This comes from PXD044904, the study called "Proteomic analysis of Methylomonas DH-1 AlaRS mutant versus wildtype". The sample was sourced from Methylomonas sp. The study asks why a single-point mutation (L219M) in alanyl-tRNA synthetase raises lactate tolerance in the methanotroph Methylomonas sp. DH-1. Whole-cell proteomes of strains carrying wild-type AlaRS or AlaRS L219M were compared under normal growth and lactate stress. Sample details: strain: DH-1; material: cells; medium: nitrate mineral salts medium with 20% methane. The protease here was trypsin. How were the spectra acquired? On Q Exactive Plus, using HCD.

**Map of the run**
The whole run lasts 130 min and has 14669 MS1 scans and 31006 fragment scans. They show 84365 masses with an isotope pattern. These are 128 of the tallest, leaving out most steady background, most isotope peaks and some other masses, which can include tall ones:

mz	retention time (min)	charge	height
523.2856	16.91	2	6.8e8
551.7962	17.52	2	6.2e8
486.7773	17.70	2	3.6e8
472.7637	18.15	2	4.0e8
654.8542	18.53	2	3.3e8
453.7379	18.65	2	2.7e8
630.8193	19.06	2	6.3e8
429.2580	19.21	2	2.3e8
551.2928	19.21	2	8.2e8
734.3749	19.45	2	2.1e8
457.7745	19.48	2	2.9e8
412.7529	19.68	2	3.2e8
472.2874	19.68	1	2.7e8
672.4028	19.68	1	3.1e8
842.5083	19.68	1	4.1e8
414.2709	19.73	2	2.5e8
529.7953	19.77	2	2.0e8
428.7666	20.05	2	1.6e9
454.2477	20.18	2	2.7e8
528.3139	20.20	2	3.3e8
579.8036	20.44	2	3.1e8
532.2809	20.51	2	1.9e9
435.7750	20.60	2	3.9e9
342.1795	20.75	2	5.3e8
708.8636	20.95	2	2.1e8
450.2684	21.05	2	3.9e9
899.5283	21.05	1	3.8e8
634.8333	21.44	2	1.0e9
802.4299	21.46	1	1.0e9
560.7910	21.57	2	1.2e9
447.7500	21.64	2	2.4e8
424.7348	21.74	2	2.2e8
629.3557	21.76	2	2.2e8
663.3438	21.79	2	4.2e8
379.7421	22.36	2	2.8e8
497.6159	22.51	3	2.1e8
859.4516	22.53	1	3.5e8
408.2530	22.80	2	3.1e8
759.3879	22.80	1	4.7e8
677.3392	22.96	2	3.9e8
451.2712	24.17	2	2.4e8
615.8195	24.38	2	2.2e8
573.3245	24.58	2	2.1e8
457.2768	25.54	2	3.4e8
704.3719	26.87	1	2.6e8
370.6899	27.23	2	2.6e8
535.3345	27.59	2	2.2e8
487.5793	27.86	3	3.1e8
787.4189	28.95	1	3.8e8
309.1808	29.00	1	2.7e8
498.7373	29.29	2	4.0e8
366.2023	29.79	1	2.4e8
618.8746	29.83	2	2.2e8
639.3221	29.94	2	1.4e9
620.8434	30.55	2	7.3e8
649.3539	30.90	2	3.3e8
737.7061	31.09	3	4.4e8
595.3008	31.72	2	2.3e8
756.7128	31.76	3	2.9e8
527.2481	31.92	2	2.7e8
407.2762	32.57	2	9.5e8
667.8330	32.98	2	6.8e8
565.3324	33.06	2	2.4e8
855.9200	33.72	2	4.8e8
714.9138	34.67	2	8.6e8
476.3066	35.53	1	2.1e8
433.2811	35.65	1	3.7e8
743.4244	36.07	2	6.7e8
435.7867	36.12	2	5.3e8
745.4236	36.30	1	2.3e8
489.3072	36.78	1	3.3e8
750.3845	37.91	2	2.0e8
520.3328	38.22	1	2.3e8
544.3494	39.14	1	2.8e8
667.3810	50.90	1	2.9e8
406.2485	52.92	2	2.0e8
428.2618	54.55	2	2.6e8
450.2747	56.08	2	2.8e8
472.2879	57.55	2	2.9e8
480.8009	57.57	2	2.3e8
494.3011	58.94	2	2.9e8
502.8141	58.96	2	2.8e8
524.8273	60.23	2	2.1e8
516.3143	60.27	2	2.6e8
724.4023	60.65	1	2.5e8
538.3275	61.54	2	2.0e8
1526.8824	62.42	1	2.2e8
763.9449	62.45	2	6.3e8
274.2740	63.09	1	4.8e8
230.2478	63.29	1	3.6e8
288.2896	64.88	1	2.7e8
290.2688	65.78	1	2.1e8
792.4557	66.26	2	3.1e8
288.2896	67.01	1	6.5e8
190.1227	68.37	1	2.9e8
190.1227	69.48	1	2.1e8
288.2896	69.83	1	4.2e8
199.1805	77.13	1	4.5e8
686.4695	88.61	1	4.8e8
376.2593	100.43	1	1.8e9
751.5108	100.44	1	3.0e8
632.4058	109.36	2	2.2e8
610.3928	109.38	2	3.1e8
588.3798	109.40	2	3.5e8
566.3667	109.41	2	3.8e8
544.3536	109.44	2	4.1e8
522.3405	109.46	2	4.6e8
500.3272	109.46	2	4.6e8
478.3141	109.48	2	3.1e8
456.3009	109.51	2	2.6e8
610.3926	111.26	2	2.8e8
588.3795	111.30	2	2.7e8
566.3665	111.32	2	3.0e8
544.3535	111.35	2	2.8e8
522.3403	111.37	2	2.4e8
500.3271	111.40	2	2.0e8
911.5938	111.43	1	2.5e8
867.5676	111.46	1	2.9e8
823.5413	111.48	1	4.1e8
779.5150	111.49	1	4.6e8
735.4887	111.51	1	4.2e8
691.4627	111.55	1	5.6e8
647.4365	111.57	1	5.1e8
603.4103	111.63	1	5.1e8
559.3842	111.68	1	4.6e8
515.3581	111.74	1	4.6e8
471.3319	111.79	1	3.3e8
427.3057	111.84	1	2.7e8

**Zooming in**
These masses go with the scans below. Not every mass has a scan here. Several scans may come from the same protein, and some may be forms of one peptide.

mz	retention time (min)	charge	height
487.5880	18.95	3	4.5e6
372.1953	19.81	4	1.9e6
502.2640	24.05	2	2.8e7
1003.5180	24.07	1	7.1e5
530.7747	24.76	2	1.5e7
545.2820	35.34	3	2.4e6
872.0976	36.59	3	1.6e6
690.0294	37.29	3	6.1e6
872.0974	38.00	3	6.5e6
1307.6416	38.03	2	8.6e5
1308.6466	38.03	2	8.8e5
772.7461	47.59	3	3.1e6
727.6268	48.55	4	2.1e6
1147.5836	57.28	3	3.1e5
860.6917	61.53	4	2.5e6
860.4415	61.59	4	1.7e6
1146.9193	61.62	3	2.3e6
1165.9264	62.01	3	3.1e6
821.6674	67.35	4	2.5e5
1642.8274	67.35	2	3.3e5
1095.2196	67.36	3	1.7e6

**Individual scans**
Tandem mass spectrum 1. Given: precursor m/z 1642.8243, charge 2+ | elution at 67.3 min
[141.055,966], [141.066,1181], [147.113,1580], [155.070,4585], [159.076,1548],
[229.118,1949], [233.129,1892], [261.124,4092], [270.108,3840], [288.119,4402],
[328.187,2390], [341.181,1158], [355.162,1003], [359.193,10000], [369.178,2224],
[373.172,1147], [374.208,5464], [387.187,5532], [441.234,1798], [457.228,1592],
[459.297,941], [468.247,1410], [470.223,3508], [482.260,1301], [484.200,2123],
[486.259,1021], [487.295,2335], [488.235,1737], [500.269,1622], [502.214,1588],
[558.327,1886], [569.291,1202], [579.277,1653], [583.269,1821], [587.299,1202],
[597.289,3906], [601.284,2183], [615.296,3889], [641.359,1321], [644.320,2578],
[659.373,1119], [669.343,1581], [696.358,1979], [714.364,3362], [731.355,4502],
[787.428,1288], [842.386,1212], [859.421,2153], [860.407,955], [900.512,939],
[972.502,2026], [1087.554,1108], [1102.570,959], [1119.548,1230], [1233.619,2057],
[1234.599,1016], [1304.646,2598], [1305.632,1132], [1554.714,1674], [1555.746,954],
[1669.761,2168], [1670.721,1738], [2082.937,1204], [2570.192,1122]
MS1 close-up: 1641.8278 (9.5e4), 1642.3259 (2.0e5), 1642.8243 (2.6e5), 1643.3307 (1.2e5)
Rank 1: GTEVLDVPYLLATQIDSYANFLQSGVEPDK as its M+2 isotope (prob. 0.95)
Explained peaks: [(141.07, "b2-H2O"), (147.11, "y1"), (159.08, "b2"), (229.12, "int(EV)"), (233.13, "int(PY-CO)"), (261.12, "int(PY)"), (270.11, "b3-H2O"), (288.12, "b3"), (328.19, "int(VLD)"), (341.18, "y3-H2O"), (359.19, "y3"), (369.18, "b4-H2O"), (373.17, "int(SGVE)"), (374.21, "int(PYL)"), (387.19, "b4"), (457.23, "int(EVLD)"), (470.22, "y4-H2O"), (482.26, "b5-H2O"), (488.24, "y4"), (500.27, "b5"), (558.33, "int(PYLLA)"), (569.29, "y5-H2O"), (587.30, "y5"), (597.29, "b6-H2O"), (615.30, "b6"), (644.32, "y6"), (659.37, "int(PYLLAT)"), (696.36, "b7-H2O"), (714.36, "b7"), (731.36, "y7"), (842.39, "y8-NH3"), (859.42, "y8"), (972.50, "y9"), (1087.55, "b10"), (1119.55, "y10"), (1233.62, "y11"), (1304.65, "y12"), (1554.71, "y14"), (1669.76, "y15")]

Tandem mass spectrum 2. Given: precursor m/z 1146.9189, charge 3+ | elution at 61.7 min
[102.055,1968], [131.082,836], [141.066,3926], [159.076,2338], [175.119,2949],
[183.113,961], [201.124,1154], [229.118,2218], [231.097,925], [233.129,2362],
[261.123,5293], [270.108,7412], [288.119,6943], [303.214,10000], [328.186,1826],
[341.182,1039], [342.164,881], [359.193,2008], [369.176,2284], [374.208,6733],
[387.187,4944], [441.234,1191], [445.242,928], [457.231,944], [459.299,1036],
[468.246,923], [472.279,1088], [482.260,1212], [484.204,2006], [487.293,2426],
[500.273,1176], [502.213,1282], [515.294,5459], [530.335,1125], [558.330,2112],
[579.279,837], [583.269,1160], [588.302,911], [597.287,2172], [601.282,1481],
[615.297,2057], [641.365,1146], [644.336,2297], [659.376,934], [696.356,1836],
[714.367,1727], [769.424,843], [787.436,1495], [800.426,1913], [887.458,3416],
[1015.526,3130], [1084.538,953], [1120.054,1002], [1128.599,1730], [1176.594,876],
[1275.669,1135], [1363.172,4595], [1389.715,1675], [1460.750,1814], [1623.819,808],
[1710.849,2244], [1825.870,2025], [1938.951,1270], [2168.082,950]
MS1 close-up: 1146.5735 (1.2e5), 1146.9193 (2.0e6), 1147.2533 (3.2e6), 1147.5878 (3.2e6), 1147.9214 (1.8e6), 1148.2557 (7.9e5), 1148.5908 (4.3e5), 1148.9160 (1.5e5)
Rank 1: GTEVLDVPYLLATQIDSYANFLQSGVEPDKR (prob. 0.99)
Explained peaks: [(102.06, "imm E"), (131.08, "a2"), (141.07, "b2-H2O"), (159.08, "b2"), (175.12, "y1"), (201.12, "int(EV-CO)"), (229.12, "int(EV)"), (231.10, "int(TE)"), (233.13, "int(PY-CO)"), (261.12, "int(PY)"), (270.11, "b3-H2O"), (288.12, "b3"), (303.21, "y2"), (328.19, "int(VLD)"), (341.18, "int(PDK)"), (359.19, "a4"), (369.18, "b4-H2O"), (374.21, "int(PYL)"), (387.19, "b4"), (457.23, "int(EVLD)"), (472.28, "a5"), (482.26, "b5-H2O"), (487.29, "int(PYLL)"), (500.27, "b5"), (515.29, "y4"), (558.33, "int(PYLLA)"), (597.29, "b6-H2O"), (615.30, "b6"), (644.34, "y5"), (659.38, "int(PYLLAT)"), (696.36, "b7-H2O"), (714.37, "b7"), (800.43, "y7"), (887.46, "y8"), (1015.53, "y9"), (1084.54, "y19++"), (1120.05, "y20++"), (1128.60, "y10"), (1176.59, "y21++"), (1275.67, "y11"), (1389.72, "y12"), (1460.75, "y13"), (1623.82, "y14"), (1710.85, "y15"), (1825.87, "y16"), (1938.95, "y17")]

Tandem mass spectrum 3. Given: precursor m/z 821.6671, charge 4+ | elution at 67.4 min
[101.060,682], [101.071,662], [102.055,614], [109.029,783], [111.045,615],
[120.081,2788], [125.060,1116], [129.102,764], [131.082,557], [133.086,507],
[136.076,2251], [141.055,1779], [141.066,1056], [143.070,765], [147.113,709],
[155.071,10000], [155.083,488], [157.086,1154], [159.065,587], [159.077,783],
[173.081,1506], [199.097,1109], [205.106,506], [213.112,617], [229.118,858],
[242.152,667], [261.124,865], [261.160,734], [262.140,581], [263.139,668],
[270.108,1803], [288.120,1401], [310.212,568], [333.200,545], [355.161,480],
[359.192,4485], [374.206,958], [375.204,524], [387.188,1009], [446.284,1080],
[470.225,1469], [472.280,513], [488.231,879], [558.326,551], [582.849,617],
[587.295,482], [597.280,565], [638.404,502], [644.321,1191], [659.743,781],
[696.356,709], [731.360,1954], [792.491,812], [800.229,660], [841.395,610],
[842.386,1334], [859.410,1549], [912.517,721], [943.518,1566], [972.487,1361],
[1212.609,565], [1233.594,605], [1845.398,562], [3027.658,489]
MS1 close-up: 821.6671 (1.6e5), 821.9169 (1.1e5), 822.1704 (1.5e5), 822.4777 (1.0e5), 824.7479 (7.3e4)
Rank 1: GTEVLDVPYLLATQIDSYANFLQSGVEPDK as its M+1 isotope (prob. 0.90)
Explained peaks: [(101.07, "imm Q"), (102.06, "imm E"), (120.08, "imm F"), (129.10, "y1-H2O"), (131.08, "a2"), (136.08, "imm Y"), (141.07, "b2-H2O"), (147.11, "y1"), (159.08, "b2"), (229.12, "int(EV)"), (242.15, "int(QI)"), (261.12, "int(PY)"), (261.16, "int(FL)"), (262.14, "y2"), (270.11, "b3-H2O"), (288.12, "b3"), (359.19, "y3"), (374.21, "int(PYL)"), (375.20, "int(NFL)"), (387.19, "b4"), (470.23, "y4-H2O"), (488.23, "y4"), (558.33, "int(PYLLA)"), (587.30, "y5"), (597.28, "b6-H2O"), (644.32, "y6"), (696.36, "b7-H2O"), (731.36, "y7"), (841.40, "y8-H2O"), (842.39, "y8-NH3"), (859.41, "y8"), (972.49, "y9"), (1233.59, "y11")]

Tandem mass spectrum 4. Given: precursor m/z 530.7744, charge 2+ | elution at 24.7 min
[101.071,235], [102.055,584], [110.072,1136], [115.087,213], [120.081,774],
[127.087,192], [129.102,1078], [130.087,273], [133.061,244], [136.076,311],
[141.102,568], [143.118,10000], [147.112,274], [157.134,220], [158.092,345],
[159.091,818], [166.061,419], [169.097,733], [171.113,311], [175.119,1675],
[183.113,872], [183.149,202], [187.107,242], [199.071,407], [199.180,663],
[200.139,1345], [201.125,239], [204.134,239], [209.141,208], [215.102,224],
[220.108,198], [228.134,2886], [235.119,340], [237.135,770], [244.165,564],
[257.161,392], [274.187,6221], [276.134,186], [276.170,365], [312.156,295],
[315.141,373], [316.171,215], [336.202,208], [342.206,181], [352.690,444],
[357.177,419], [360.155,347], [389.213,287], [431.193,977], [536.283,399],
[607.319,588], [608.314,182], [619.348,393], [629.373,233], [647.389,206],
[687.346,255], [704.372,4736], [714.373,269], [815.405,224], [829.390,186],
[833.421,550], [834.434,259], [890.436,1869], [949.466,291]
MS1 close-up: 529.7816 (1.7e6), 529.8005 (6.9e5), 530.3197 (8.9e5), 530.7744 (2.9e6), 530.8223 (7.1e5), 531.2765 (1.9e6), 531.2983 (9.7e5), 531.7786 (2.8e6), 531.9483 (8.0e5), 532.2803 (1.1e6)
Rank 1: (cam)-LGEPAFDVR (prob. 0.85)
Explained peaks: [(102.06, "imm E"), (120.08, "imm F"), (141.10, "int(PA-CO)"), (143.12, "a1"), (158.09, "y1-NH3"), (169.10, "int(PA)"), (171.11, "b1"), (175.12, "y1"), (187.11, "int(DV-CO)"), (200.14, "a2"), (215.10, "int(DV)"), (228.13, "b2"), (257.16, "y2-NH3"), (274.19, "y2"), (352.69, "y6++"), (357.18, "b3"), (389.21, "y3"), (431.19, "int(PAFD)"), (536.28, "y4"), (607.32, "y5"), (687.35, "y6-NH3"), (704.37, "y6"), (815.41, "y7-H2O"), (833.42, "y7"), (890.44, "y8")]

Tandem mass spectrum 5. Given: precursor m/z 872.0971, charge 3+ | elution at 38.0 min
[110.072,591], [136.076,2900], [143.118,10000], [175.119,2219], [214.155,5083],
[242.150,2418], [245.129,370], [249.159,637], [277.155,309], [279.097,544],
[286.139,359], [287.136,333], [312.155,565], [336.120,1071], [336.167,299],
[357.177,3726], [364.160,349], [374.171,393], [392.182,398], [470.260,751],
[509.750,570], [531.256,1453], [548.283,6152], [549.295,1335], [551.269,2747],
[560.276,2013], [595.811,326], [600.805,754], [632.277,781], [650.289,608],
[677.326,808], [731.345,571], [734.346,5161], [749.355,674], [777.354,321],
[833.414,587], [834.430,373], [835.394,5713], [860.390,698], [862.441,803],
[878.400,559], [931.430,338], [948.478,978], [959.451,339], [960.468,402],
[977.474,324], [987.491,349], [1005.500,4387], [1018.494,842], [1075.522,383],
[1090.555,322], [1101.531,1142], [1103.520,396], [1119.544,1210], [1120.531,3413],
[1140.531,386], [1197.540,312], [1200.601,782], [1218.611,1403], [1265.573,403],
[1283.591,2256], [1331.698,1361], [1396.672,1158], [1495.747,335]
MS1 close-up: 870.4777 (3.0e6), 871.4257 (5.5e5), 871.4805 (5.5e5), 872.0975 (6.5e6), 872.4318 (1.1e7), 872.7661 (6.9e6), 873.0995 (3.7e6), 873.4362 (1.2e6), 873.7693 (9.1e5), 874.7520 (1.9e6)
Rank 1: LADLPEHGQTRLYDGLTGEPFER (prob. 0.99)
Explained peaks: [(110.07, "imm H"), (136.08, "imm Y"), (175.12, "y1"), (245.13, "int(PF)"), (249.16, "int(LY-CO)"), (277.16, "int(LY)"), (279.10, "int(YD)"), (286.14, "int(DGL)"), (287.14, "y2-NH3"), (336.12, "int(YDG)"), (364.16, "int(PEH)"), (374.17, "int(EPF)"), (392.18, "int(LYD)"), (531.26, "y4-NH3"), (548.28, "y4"), (600.81, "b11-H2O++"), (650.29, "int(PEHGQT)"), (677.33, "y5"), (734.35, "y6"), (833.41, "b8"), (835.39, "y7"), (948.48, "y8"), (987.49, "y9-H2O"), (1005.50, "y9"), (1101.53, "y19++"), (1120.53, "y10"), (1200.60, "b11-H2O"), (1265.57, "y11-H2O"), (1283.59, "y11"), (1331.70, "b12"), (1396.67, "y12")]

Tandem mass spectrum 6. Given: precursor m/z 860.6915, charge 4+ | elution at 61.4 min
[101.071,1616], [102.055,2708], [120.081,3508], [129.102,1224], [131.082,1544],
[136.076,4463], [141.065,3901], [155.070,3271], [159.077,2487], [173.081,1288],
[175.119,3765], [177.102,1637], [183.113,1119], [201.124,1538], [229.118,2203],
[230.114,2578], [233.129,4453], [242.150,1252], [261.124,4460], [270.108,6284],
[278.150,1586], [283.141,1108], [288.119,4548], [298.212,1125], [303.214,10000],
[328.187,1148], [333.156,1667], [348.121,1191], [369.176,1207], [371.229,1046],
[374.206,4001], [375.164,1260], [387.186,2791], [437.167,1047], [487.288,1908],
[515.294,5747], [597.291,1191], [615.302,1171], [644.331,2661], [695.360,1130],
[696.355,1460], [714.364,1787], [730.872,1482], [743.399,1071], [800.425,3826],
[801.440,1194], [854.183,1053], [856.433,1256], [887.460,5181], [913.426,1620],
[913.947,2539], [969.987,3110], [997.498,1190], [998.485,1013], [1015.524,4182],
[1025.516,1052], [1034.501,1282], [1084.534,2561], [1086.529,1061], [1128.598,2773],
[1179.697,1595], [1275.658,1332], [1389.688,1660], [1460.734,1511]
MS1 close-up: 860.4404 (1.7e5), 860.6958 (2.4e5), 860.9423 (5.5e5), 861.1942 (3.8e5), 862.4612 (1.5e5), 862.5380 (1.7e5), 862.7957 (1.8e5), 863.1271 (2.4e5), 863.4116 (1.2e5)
Rank 1: GTEVLDVPYLLATQIDSYANFLQSGVEPDKR as its M+1 isotope (prob. 0.99)
Explained peaks: [(101.07, "imm Q"), (102.06, "imm E"), (120.08, "imm F"), (131.08, "a2"), (136.08, "imm Y"), (141.07, "b2-H2O"), (159.08, "b2"), (175.12, "y1"), (201.12, "int(EV-CO)"), (229.12, "int(EV)"), (230.11, "int(TQ)"), (233.13, "int(PY-CO)"), (242.15, "int(QI)"), (261.12, "int(PY)"), (270.11, "b3-H2O"), (288.12, "b3"), (298.21, "int(LLA)"), (303.21, "y2"), (328.19, "int(VLD)"), (333.16, "int(ANF)"), (369.18, "b4-H2O"), (374.21, "int(PYL)"), (387.19, "b4"), (437.17, "int(DSYA)"), (487.29, "int(PYLL)"), (515.29, "y4"), (597.29, "b6-H2O"), (615.30, "b6"), (644.33, "y5"), (695.36, "y12++"), (696.36, "b7-H2O"), (714.36, "b7"), (730.87, "y13++"), (743.40, "y6"), (800.43, "y7"), (887.46, "y8"), (913.43, "y16++"), (969.99, "y17++"), (997.50, "y9-H2O"), (998.49, "y9-NH3"), (1015.52, "y9"), (1025.52, "y18-NH3++"), (1084.53, "y19++"), (1128.60, "y10"), (1275.66, "y11"), (1389.69, "y12"), (1460.73, "y13")]

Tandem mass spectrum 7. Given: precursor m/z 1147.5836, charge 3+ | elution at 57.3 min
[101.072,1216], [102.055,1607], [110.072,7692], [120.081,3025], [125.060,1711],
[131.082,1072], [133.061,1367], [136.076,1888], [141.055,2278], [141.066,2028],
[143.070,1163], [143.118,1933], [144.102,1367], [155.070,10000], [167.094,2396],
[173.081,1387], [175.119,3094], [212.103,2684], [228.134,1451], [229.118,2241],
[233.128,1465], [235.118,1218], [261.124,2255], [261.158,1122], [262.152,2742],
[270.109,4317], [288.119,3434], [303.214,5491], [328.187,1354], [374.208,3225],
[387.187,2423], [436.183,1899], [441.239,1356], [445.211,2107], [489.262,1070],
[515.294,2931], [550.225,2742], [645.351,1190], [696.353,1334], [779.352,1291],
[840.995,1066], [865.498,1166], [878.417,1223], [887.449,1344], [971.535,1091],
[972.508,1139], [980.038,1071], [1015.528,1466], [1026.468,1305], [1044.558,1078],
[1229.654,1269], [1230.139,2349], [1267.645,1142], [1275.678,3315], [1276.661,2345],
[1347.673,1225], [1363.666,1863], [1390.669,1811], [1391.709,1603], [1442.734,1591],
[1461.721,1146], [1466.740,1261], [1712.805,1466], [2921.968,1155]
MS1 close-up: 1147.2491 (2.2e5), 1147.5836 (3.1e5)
Rank 1: GTEVLDVPYLLATQIDSYAN(deam)FLQSGVEPDKR as its M+1 isotope (prob. 0.85)
Explained peaks: [(101.07, "imm Q"), (102.06, "imm E"), (120.08, "imm F"), (131.08, "a2"), (136.08, "imm Y"), (141.07, "b2-H2O"), (175.12, "y1"), (270.11, "b3-H2O"), (288.12, "b3"), (303.21, "y2"), (328.19, "int(VLD)"), (374.21, "int(PYL)"), (387.19, "b4"), (515.29, "y4"), (696.35, "b7-H2O"), (887.45, "y8"), (1015.53, "y9"), (1275.68, "y11"), (1363.67, "y24++"), (1390.67, "y12"), (1461.72, "y13")]

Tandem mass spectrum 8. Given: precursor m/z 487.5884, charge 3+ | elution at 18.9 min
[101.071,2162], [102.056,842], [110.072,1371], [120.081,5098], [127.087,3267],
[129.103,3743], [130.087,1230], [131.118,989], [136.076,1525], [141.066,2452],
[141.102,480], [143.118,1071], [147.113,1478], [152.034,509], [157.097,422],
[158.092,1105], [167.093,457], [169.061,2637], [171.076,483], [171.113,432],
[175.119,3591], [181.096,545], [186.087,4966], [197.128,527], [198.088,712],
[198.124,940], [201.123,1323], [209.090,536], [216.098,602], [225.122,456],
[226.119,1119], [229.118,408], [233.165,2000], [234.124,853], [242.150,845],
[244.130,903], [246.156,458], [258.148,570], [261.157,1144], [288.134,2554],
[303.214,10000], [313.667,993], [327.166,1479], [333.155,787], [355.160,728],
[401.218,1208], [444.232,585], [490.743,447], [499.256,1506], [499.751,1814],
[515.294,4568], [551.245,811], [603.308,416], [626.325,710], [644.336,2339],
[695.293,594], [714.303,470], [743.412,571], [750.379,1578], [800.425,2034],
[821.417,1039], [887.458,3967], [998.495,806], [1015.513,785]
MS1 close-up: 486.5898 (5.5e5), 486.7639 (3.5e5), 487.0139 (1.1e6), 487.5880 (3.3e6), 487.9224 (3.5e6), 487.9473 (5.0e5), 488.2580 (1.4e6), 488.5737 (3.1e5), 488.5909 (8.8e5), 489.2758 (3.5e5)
Compared with scan 2, this peptide measures about 1977.99 Da lighter. Shared peaks include scan 2's y1, y2, y4, y5, y7, y8 and y9.
Rank 1: ANFLQSGVEPDKR (prob. 0.99)
Explained peaks: [(101.07, "imm Q"), (102.06, "imm E"), (120.08, "imm F"), (129.10, "int(GV-CO)"), (157.10, "int(GV)"), (158.09, "a2"), (169.06, "b2-NH3"), (175.12, "y1"), (186.09, "b2"), (198.09, "int(QS-H2O)"), (201.12, "int(VE-CO)"), (216.10, "int(QS)"), (229.12, "int(VE)"), (233.17, "int(FL-CO)"), (242.15, "int(LQ)"), (244.13, "int(DK)"), (258.15, "y4++"), (261.16, "int(FL)"), (303.21, "y2"), (313.67, "y5-H2O++"), (333.16, "b3"), (401.22, "y3-NH3"), (444.23, "y8++"), (499.26, "y9-H2O++"), (499.75, "y9-NH3++"), (515.29, "y4"), (626.33, "y5-H2O"), (644.34, "y5"), (800.43, "y7"), (887.46, "y8"), (998.50, "y9-NH3"), (1015.51, "y9")]

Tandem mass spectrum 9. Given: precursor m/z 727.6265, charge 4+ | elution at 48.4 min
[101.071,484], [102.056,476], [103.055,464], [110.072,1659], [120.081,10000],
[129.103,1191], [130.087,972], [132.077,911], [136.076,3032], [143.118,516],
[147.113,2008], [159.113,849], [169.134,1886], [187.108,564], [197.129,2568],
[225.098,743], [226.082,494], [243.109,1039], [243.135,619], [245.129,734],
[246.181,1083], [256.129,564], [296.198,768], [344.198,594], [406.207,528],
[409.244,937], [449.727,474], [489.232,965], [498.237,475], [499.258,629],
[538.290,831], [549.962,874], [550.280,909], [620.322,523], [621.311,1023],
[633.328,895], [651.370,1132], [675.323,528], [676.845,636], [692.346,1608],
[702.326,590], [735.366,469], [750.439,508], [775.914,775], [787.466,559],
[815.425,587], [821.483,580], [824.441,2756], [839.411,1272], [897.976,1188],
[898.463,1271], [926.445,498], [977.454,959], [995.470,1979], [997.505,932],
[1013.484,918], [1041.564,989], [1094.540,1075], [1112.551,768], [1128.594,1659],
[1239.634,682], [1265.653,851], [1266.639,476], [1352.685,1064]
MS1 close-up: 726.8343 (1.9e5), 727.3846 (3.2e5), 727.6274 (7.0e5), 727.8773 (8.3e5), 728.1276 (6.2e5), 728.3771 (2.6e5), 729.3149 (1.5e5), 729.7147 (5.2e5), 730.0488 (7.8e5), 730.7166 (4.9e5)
Rank 1: NQGLHAAFSSVFPVVSHSGYAVLEYVK as its M+1 isotope (prob. 0.99)
Explained peaks: [(101.07, "imm Q"), (102.06, "imm E"), (110.07, "imm H"), (120.08, "imm F"), (129.10, "y1-H2O"), (130.09, "y1-NH3"), (136.08, "imm Y"), (147.11, "y1"), (159.11, "int(SV-CO)"), (169.13, "int(PV-CO)"), (187.11, "int(SV)"), (197.13, "int(PV)"), (225.10, "b2-H2O"), (226.08, "b2-NH3"), (243.11, "b2"), (243.14, "int(LE)"), (245.13, "int(FP)"), (246.18, "y2"), (296.20, "int(PVV)"), (344.20, "int(VFP)"), (409.24, "y3"), (498.24, "b10-H2O++"), (538.29, "y4"), (549.96, "y15+++"), (621.31, "b6"), (633.33, "y11++"), (651.37, "y5"), (675.32, "b7-NH3"), (676.85, "y12++"), (692.35, "b7"), (750.44, "y6"), (775.91, "y14++"), (821.48, "y7"), (824.44, "y15++"), (839.41, "b8"), (897.98, "y16++"), (926.45, "b9"), (995.47, "b10-H2O"), (1013.48, "b10"), (1041.56, "y9"), (1094.54, "b11-H2O"), (1112.55, "b11"), (1128.59, "y10"), (1265.65, "y11"), (1352.69, "y12")]

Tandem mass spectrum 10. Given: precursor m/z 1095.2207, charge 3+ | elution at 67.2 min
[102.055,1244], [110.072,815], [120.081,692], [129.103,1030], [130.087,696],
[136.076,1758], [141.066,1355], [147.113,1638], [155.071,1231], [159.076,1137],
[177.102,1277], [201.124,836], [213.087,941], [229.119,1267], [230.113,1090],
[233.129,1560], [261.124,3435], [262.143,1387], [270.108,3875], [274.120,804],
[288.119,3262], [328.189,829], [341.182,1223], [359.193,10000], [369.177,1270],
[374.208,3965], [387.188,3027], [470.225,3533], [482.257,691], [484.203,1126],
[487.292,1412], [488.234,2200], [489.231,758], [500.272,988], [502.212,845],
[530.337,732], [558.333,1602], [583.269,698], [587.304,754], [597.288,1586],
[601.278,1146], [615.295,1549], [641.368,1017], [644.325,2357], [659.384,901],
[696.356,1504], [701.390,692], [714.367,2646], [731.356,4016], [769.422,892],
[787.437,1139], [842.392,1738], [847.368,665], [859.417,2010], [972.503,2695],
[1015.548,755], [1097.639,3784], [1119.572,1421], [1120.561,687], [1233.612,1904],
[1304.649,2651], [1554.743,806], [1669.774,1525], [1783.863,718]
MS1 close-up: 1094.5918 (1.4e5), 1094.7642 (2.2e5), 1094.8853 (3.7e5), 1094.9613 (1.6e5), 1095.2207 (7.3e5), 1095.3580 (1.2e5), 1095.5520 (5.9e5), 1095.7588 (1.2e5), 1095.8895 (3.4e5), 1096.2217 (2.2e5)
Rank 1: GTEVLDVPYLLATQIDSYANFLQSGVEPDK as its M+1 isotope (prob. 0.99)
Explained peaks: [(102.06, "imm E"), (120.08, "imm F"), (129.10, "y1-H2O"), (130.09, "y1-NH3"), (136.08, "imm Y"), (141.07, "b2-H2O"), (147.11, "y1"), (159.08, "b2"), (201.12, "int(EV-CO)"), (213.09, "int(PD)"), (229.12, "int(EV)"), (230.11, "int(TQ)"), (233.13, "int(PY-CO)"), (261.12, "int(PY)"), (262.14, "y2"), (270.11, "b3-H2O"), (288.12, "b3"), (328.19, "int(VLD)"), (341.18, "y3-H2O"), (359.19, "y3"), (369.18, "b4-H2O"), (374.21, "int(PYL)"), (387.19, "b4"), (470.23, "y4-H2O"), (482.26, "b5-H2O"), (487.29, "int(PYLL)"), (488.23, "y4"), (500.27, "b5"), (558.33, "int(PYLLA)"), (587.30, "y5"), (597.29, "b6-H2O"), (615.30, "b6"), (644.33, "y6"), (696.36, "b7-H2O"), (714.37, "b7"), (731.36, "y7"), (842.39, "y8-NH3"), (859.42, "y8"), (972.50, "y9"), (1119.57, "y10"), (1233.61, "y11"), (1304.65, "y12"), (1554.74, "y14"), (1669.77, "y15")]

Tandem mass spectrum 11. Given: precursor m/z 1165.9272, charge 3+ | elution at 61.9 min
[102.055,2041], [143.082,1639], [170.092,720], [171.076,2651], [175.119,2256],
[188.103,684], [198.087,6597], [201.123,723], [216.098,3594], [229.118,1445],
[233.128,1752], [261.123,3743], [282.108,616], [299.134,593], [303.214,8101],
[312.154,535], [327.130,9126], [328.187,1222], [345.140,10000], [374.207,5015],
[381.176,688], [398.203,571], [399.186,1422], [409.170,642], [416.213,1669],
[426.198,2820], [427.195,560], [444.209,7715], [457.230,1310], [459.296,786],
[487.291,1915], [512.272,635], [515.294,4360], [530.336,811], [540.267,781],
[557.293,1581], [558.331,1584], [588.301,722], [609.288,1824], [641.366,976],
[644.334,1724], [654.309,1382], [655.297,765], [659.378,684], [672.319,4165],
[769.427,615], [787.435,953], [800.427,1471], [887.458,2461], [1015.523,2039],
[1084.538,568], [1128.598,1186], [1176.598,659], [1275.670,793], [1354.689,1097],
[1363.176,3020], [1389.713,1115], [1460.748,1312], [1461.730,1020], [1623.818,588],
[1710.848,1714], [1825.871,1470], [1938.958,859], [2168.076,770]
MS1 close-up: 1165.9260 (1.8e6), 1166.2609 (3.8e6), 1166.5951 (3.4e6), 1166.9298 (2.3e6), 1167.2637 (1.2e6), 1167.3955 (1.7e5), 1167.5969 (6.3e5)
Relative to scan 2, the neutral mass is about 57.02 Da heavier. The peaks in common include scan 2's y12, y13, y14, y15, y16, y17, y19++ and y21++. Moved by the same mass: scan 2's b2 to 216.10, b3 to 345.14, b4 to 444.21, b5 to 557.29, b6 to 672.32.
Rank 1: (cam)-GTEVLDVPYLLATQIDSYANFLQSGVEPDKR (prob. 0.75)
Explained peaks: [(102.06, "imm E"), (175.12, "y1"), (188.10, "a2"), (198.09, "b2-H2O"), (201.12, "int(EV-CO)"), (216.10, "b2"), (229.12, "int(EV)"), (233.13, "int(PY-CO)"), (261.12, "int(PY)"), (303.21, "y2"), (312.15, "int(DVP)"), (327.13, "b3-H2O"), (328.19, "int(VLD)"), (345.14, "b3"), (374.21, "int(PYL)"), (416.21, "a4"), (426.20, "b4-H2O"), (444.21, "b4"), (457.23, "int(EVLD)"), (487.29, "int(PYLL)"), (515.29, "y4"), (557.29, "b5"), (558.33, "int(PYLLA)"), (644.33, "y5"), (654.31, "b6-H2O"), (659.38, "int(PYLLAT)"), (672.32, "b6"), (800.43, "y7"), (887.46, "y8"), (1015.52, "y9"), (1084.54, "y19++"), (1128.60, "y10"), (1176.60, "y21++"), (1275.67, "y11"), (1354.69, "y24-NH3++"), (1389.71, "y12"), (1460.75, "y13"), (1461.73, "y26-NH3++"), (1623.82, "y14"), (1710.85, "y15"), (1825.87, "y16"), (1938.96, "y17"), (2168.08, "y19")]

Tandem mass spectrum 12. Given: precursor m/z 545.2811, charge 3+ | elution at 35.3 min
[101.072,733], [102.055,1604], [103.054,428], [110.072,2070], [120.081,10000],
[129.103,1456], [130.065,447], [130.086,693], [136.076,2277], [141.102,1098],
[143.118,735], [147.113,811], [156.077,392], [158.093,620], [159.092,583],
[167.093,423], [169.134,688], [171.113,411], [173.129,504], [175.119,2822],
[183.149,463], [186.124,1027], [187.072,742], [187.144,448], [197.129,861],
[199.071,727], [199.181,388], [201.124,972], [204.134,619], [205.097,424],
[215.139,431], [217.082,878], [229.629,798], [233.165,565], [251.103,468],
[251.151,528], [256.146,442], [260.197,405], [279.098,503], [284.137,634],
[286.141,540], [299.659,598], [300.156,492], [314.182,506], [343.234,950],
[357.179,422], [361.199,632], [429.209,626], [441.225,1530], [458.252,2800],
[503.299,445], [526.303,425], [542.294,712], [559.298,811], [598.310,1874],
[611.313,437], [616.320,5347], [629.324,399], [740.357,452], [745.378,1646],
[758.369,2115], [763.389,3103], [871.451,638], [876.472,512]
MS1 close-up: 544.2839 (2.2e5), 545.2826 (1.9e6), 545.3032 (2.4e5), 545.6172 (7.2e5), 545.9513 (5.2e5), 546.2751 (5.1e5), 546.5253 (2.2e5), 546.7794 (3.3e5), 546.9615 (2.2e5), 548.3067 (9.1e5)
Rank 1: unassigned

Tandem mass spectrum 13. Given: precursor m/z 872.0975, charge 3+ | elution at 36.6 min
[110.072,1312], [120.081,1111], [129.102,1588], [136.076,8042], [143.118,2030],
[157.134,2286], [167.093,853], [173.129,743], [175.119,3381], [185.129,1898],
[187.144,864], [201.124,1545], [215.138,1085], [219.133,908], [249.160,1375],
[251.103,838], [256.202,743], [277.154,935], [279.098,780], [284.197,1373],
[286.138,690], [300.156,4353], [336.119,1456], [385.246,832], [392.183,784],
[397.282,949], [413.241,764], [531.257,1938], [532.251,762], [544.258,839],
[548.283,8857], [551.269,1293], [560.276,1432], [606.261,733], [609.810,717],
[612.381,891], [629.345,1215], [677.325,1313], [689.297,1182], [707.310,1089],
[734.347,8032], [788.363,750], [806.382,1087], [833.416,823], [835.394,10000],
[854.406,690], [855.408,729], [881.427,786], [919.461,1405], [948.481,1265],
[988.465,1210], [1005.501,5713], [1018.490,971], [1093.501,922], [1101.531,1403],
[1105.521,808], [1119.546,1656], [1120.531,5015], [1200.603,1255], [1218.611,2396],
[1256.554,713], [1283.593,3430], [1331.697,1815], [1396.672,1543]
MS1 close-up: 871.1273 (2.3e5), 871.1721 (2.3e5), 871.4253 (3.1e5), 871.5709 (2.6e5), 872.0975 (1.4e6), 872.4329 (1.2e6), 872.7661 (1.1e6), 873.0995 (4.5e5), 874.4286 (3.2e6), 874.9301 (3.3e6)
Same precursor as scan 5. Recurring here: scan 5's y6, y7, y8, y9, y10, y11, y12 and y19++.
Rank 1: LADLPEHGQTRLYDGLTGEPFER (prob. 0.99)
Explained peaks: [(110.07, "imm H"), (120.08, "imm F"), (136.08, "imm Y"), (157.13, "a2"), (175.12, "y1"), (185.13, "b2"), (187.14, "int(LT-CO)"), (215.14, "int(LT)"), (249.16, "int(LY-CO)"), (251.10, "int(YD-CO)"), (277.15, "int(LY)"), (279.10, "int(YD)"), (286.14, "int(DGL)"), (300.16, "b3"), (336.12, "int(YDG)"), (385.25, "a4"), (392.18, "int(LYD)"), (413.24, "b4"), (531.26, "y4-NH3"), (548.28, "y4"), (609.81, "b11++"), (677.33, "y5"), (734.35, "y6"), (833.42, "b8"), (835.39, "y7"), (948.48, "y8"), (1005.50, "y9"), (1101.53, "y19++"), (1120.53, "y10"), (1200.60, "b11-H2O"), (1218.61, "b11"), (1283.59, "y11"), (1331.70, "b12"), (1396.67, "y12")]

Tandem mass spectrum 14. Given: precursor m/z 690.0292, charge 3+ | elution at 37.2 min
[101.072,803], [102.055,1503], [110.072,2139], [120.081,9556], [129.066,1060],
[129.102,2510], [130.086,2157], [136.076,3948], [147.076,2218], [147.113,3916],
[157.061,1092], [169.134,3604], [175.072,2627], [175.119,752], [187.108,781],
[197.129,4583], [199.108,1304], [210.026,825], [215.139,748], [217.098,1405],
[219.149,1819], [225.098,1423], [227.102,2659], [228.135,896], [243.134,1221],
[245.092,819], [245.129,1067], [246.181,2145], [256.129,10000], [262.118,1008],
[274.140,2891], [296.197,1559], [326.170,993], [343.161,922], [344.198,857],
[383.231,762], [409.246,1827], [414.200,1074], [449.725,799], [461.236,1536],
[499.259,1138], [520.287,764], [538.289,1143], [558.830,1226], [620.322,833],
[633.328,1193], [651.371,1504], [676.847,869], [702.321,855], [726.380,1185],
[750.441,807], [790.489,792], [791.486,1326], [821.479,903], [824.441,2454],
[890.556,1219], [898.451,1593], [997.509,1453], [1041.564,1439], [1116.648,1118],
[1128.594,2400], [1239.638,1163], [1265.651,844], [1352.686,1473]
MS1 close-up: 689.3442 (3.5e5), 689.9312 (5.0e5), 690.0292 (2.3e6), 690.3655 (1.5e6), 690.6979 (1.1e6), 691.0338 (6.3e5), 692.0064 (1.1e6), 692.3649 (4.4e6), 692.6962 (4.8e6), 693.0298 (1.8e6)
Rank 1: SSVFPVVSHSGYAVLEYVK (prob. 0.99)
Explained peaks: [(102.06, "imm E"), (110.07, "imm H"), (120.08, "imm F"), (129.10, "y1-H2O"), (130.09, "y1-NH3"), (136.08, "imm Y"), (147.08, "a2"), (147.11, "y1"), (157.06, "b2-H2O"), (169.13, "int(PV-CO)"), (175.07, "b2"), (187.11, "int(SV)"), (197.13, "int(PV)"), (215.14, "int(LE-CO)"), (225.10, "int(SH)"), (243.13, "int(LE)"), (245.13, "int(FP)"), (246.18, "y2"), (256.13, "b3-H2O"), (274.14, "b3"), (296.20, "int(PVV)"), (344.20, "int(VFP)"), (383.23, "int(PVVS)"), (409.25, "y3"), (520.29, "int(PVVSH)"), (538.29, "y4"), (633.33, "y11++"), (651.37, "y5"), (676.85, "y12++"), (726.38, "y13++"), (750.44, "y6"), (821.48, "y7"), (824.44, "y15++"), (1041.56, "y9"), (1128.59, "y10"), (1265.65, "y11"), (1352.69, "y12")]

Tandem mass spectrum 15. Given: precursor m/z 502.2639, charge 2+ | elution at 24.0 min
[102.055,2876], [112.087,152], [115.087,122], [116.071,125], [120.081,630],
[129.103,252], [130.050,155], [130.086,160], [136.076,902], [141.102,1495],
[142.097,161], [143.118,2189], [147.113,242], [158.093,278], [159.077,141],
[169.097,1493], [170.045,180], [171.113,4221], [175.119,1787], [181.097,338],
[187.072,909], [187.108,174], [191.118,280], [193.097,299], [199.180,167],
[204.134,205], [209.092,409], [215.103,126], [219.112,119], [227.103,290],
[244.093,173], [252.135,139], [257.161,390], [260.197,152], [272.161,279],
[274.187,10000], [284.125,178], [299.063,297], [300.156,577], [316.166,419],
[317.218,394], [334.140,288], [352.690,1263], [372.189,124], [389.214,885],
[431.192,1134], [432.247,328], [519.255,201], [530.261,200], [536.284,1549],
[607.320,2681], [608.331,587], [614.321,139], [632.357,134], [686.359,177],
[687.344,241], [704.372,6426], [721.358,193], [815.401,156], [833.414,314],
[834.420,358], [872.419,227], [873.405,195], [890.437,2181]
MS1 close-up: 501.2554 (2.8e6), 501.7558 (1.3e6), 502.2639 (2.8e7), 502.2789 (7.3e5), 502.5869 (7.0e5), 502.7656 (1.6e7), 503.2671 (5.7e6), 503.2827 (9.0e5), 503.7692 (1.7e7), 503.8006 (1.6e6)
Against scan 4, the neutral mass is about 57.02 Da lighter. Shared peaks include that scan's y2, y3, y4, y5, y6, y6++, y7 and y8. Moved by the same mass: scan 4's b2 to 171.11, b3 to 300.16.
Rank 1: LGEPAFDVR (prob. 0.99)
Explained peaks: [(102.06, "imm E"), (112.09, "imm R-NH3"), (120.08, "imm F"), (141.10, "int(PA-CO)"), (143.12, "a2"), (158.09, "y1-NH3"), (159.08, "int(GE-CO)"), (169.10, "int(PA)"), (171.11, "b2"), (175.12, "y1"), (187.07, "int(GE)"), (187.11, "int(DV-CO)"), (191.12, "int(AF-CO)"), (209.09, "int(EP-H2O)"), (215.10, "int(DV)"), (219.11, "int(AF)"), (227.10, "int(EP)"), (257.16, "y2-NH3"), (272.16, "a3"), (274.19, "y2"), (284.13, "int(GEP)"), (300.16, "b3"), (316.17, "int(PAF)"), (334.14, "int(AFD)"), (352.69, "y6++"), (372.19, "y3-NH3"), (389.21, "y3"), (431.19, "int(PAFD)"), (519.26, "y4-NH3"), (530.26, "int(PAFDV)"), (536.28, "y4"), (607.32, "y5"), (686.36, "y6-H2O"), (687.34, "y6-NH3"), (704.37, "y6"), (815.40, "y7-H2O"), (833.41, "y7"), (872.42, "y8-H2O"), (873.41, "y8-NH3"), (890.44, "y8")]

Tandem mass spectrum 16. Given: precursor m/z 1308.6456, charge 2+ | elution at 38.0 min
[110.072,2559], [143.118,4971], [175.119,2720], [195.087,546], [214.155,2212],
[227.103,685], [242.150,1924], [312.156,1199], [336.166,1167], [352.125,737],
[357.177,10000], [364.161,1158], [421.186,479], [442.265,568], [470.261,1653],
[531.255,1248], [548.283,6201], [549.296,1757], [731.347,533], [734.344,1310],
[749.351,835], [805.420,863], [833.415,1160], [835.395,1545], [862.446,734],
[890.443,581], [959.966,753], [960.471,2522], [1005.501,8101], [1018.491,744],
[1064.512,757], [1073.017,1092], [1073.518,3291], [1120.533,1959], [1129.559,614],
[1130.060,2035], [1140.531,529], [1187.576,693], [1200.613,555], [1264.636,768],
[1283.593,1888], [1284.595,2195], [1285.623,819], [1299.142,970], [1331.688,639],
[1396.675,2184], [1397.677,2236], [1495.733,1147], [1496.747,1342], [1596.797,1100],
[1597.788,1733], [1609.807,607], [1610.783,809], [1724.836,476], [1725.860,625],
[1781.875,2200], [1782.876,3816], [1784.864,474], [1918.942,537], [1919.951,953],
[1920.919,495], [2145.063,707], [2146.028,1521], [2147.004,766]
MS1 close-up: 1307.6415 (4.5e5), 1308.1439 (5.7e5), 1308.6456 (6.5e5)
Rank 1: LADLPEHGQTRLYDGLTGEPFER as its M+2 isotope (prob. 0.80); alternatively LADLPEHGQ(deam)TRLYDGLTGEPFER as its M+1 isotope (prob. 0.05)
The 1 Da shift has two readings: isotope or deamidation.
Explained peaks for the first candidate: [(110.07, "imm H"), (175.12, "y1"), (195.09, "int(HG)"), (227.10, "int(PE)"), (364.16, "int(PEH)"), (421.19, "int(PEHG)"), (531.26, "y4-NH3"), (548.28, "y4"), (734.34, "y6"), (805.42, "a8"), (833.42, "b8"), (835.40, "y7"), (1005.50, "y9"), (1120.53, "y10"), (1200.61, "b11-H2O"), (1283.59, "y11"), (1284.60, "y11 M+1"), (1299.14, "prec-NH3++"), (1396.68, "y12"), (1397.68, "y12 M+1"), (1609.81, "b14"), (1781.88, "y15"), (1782.88, "y15 M+1"), (1919.95, "b18-H2O")]

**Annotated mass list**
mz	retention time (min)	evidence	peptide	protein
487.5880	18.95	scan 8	ANFLQSGVEPDKR	rpoB
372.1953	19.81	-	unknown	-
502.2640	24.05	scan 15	LGEPAFDVR	rpoB
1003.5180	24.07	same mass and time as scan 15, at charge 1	LGEPAFDVR	rpoB
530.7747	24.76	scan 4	(cam)-LGEPAFDVR	rpoB
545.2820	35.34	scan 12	unknown	-
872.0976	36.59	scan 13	LADLPEHGQTRLYDGLTGEPFER	a variant or close relative of rpoB
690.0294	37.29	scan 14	SSVFPVVSHSGYAVLEYVK	rpoB
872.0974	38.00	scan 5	LADLPEHGQTRLYDGLTGEPFER	a variant or close relative of rpoB
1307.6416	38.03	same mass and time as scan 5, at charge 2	LADLPEHGQTRLYDGLTGEPFER	a variant or close relative of rpoB
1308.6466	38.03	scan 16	LADLPEHGQTRLYDGLTGEPFER as its M+2 isotope (uncertain)	a variant or close relative of rpoB
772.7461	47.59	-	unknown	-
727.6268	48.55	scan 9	NQGLHAAFSSVFPVVSHSGYAVLEYVK as its M+1 isotope	rpoB
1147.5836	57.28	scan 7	GTEVLDVPYLLATQIDSYAN(deam)FLQSGVEPDKR as its M+1 isotope	rpoB
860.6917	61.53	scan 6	GTEVLDVPYLLATQIDSYANFLQSGVEPDKR as its M+1 isotope	rpoB
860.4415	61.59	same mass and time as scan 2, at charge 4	GTEVLDVPYLLATQIDSYANFLQSGVEPDKR	rpoB
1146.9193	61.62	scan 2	GTEVLDVPYLLATQIDSYANFLQSGVEPDKR	rpoB
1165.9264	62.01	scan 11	(cam)-GTEVLDVPYLLATQIDSYANFLQSGVEPDKR (uncertain)	rpoB, if the peptide is right
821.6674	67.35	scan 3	GTEVLDVPYLLATQIDSYANFLQSGVEPDK as its M+1 isotope	rpoB
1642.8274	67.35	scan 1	GTEVLDVPYLLATQIDSYANFLQSGVEPDK as its M+2 isotope	rpoB
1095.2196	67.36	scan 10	GTEVLDVPYLLATQIDSYANFLQSGVEPDK as its M+1 isotope	rpoB

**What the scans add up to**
- Scans 1, 2, 3, 4, 5, 6, 7, 8, 9, 10, 13, 14, 15 and 16: 7 peptides of DNA-directed RNA polymerase subunit beta (rpoB, A0A177NUF9, Methylomonas koyamae) or of its close relatives. Scan 11 may belong here too.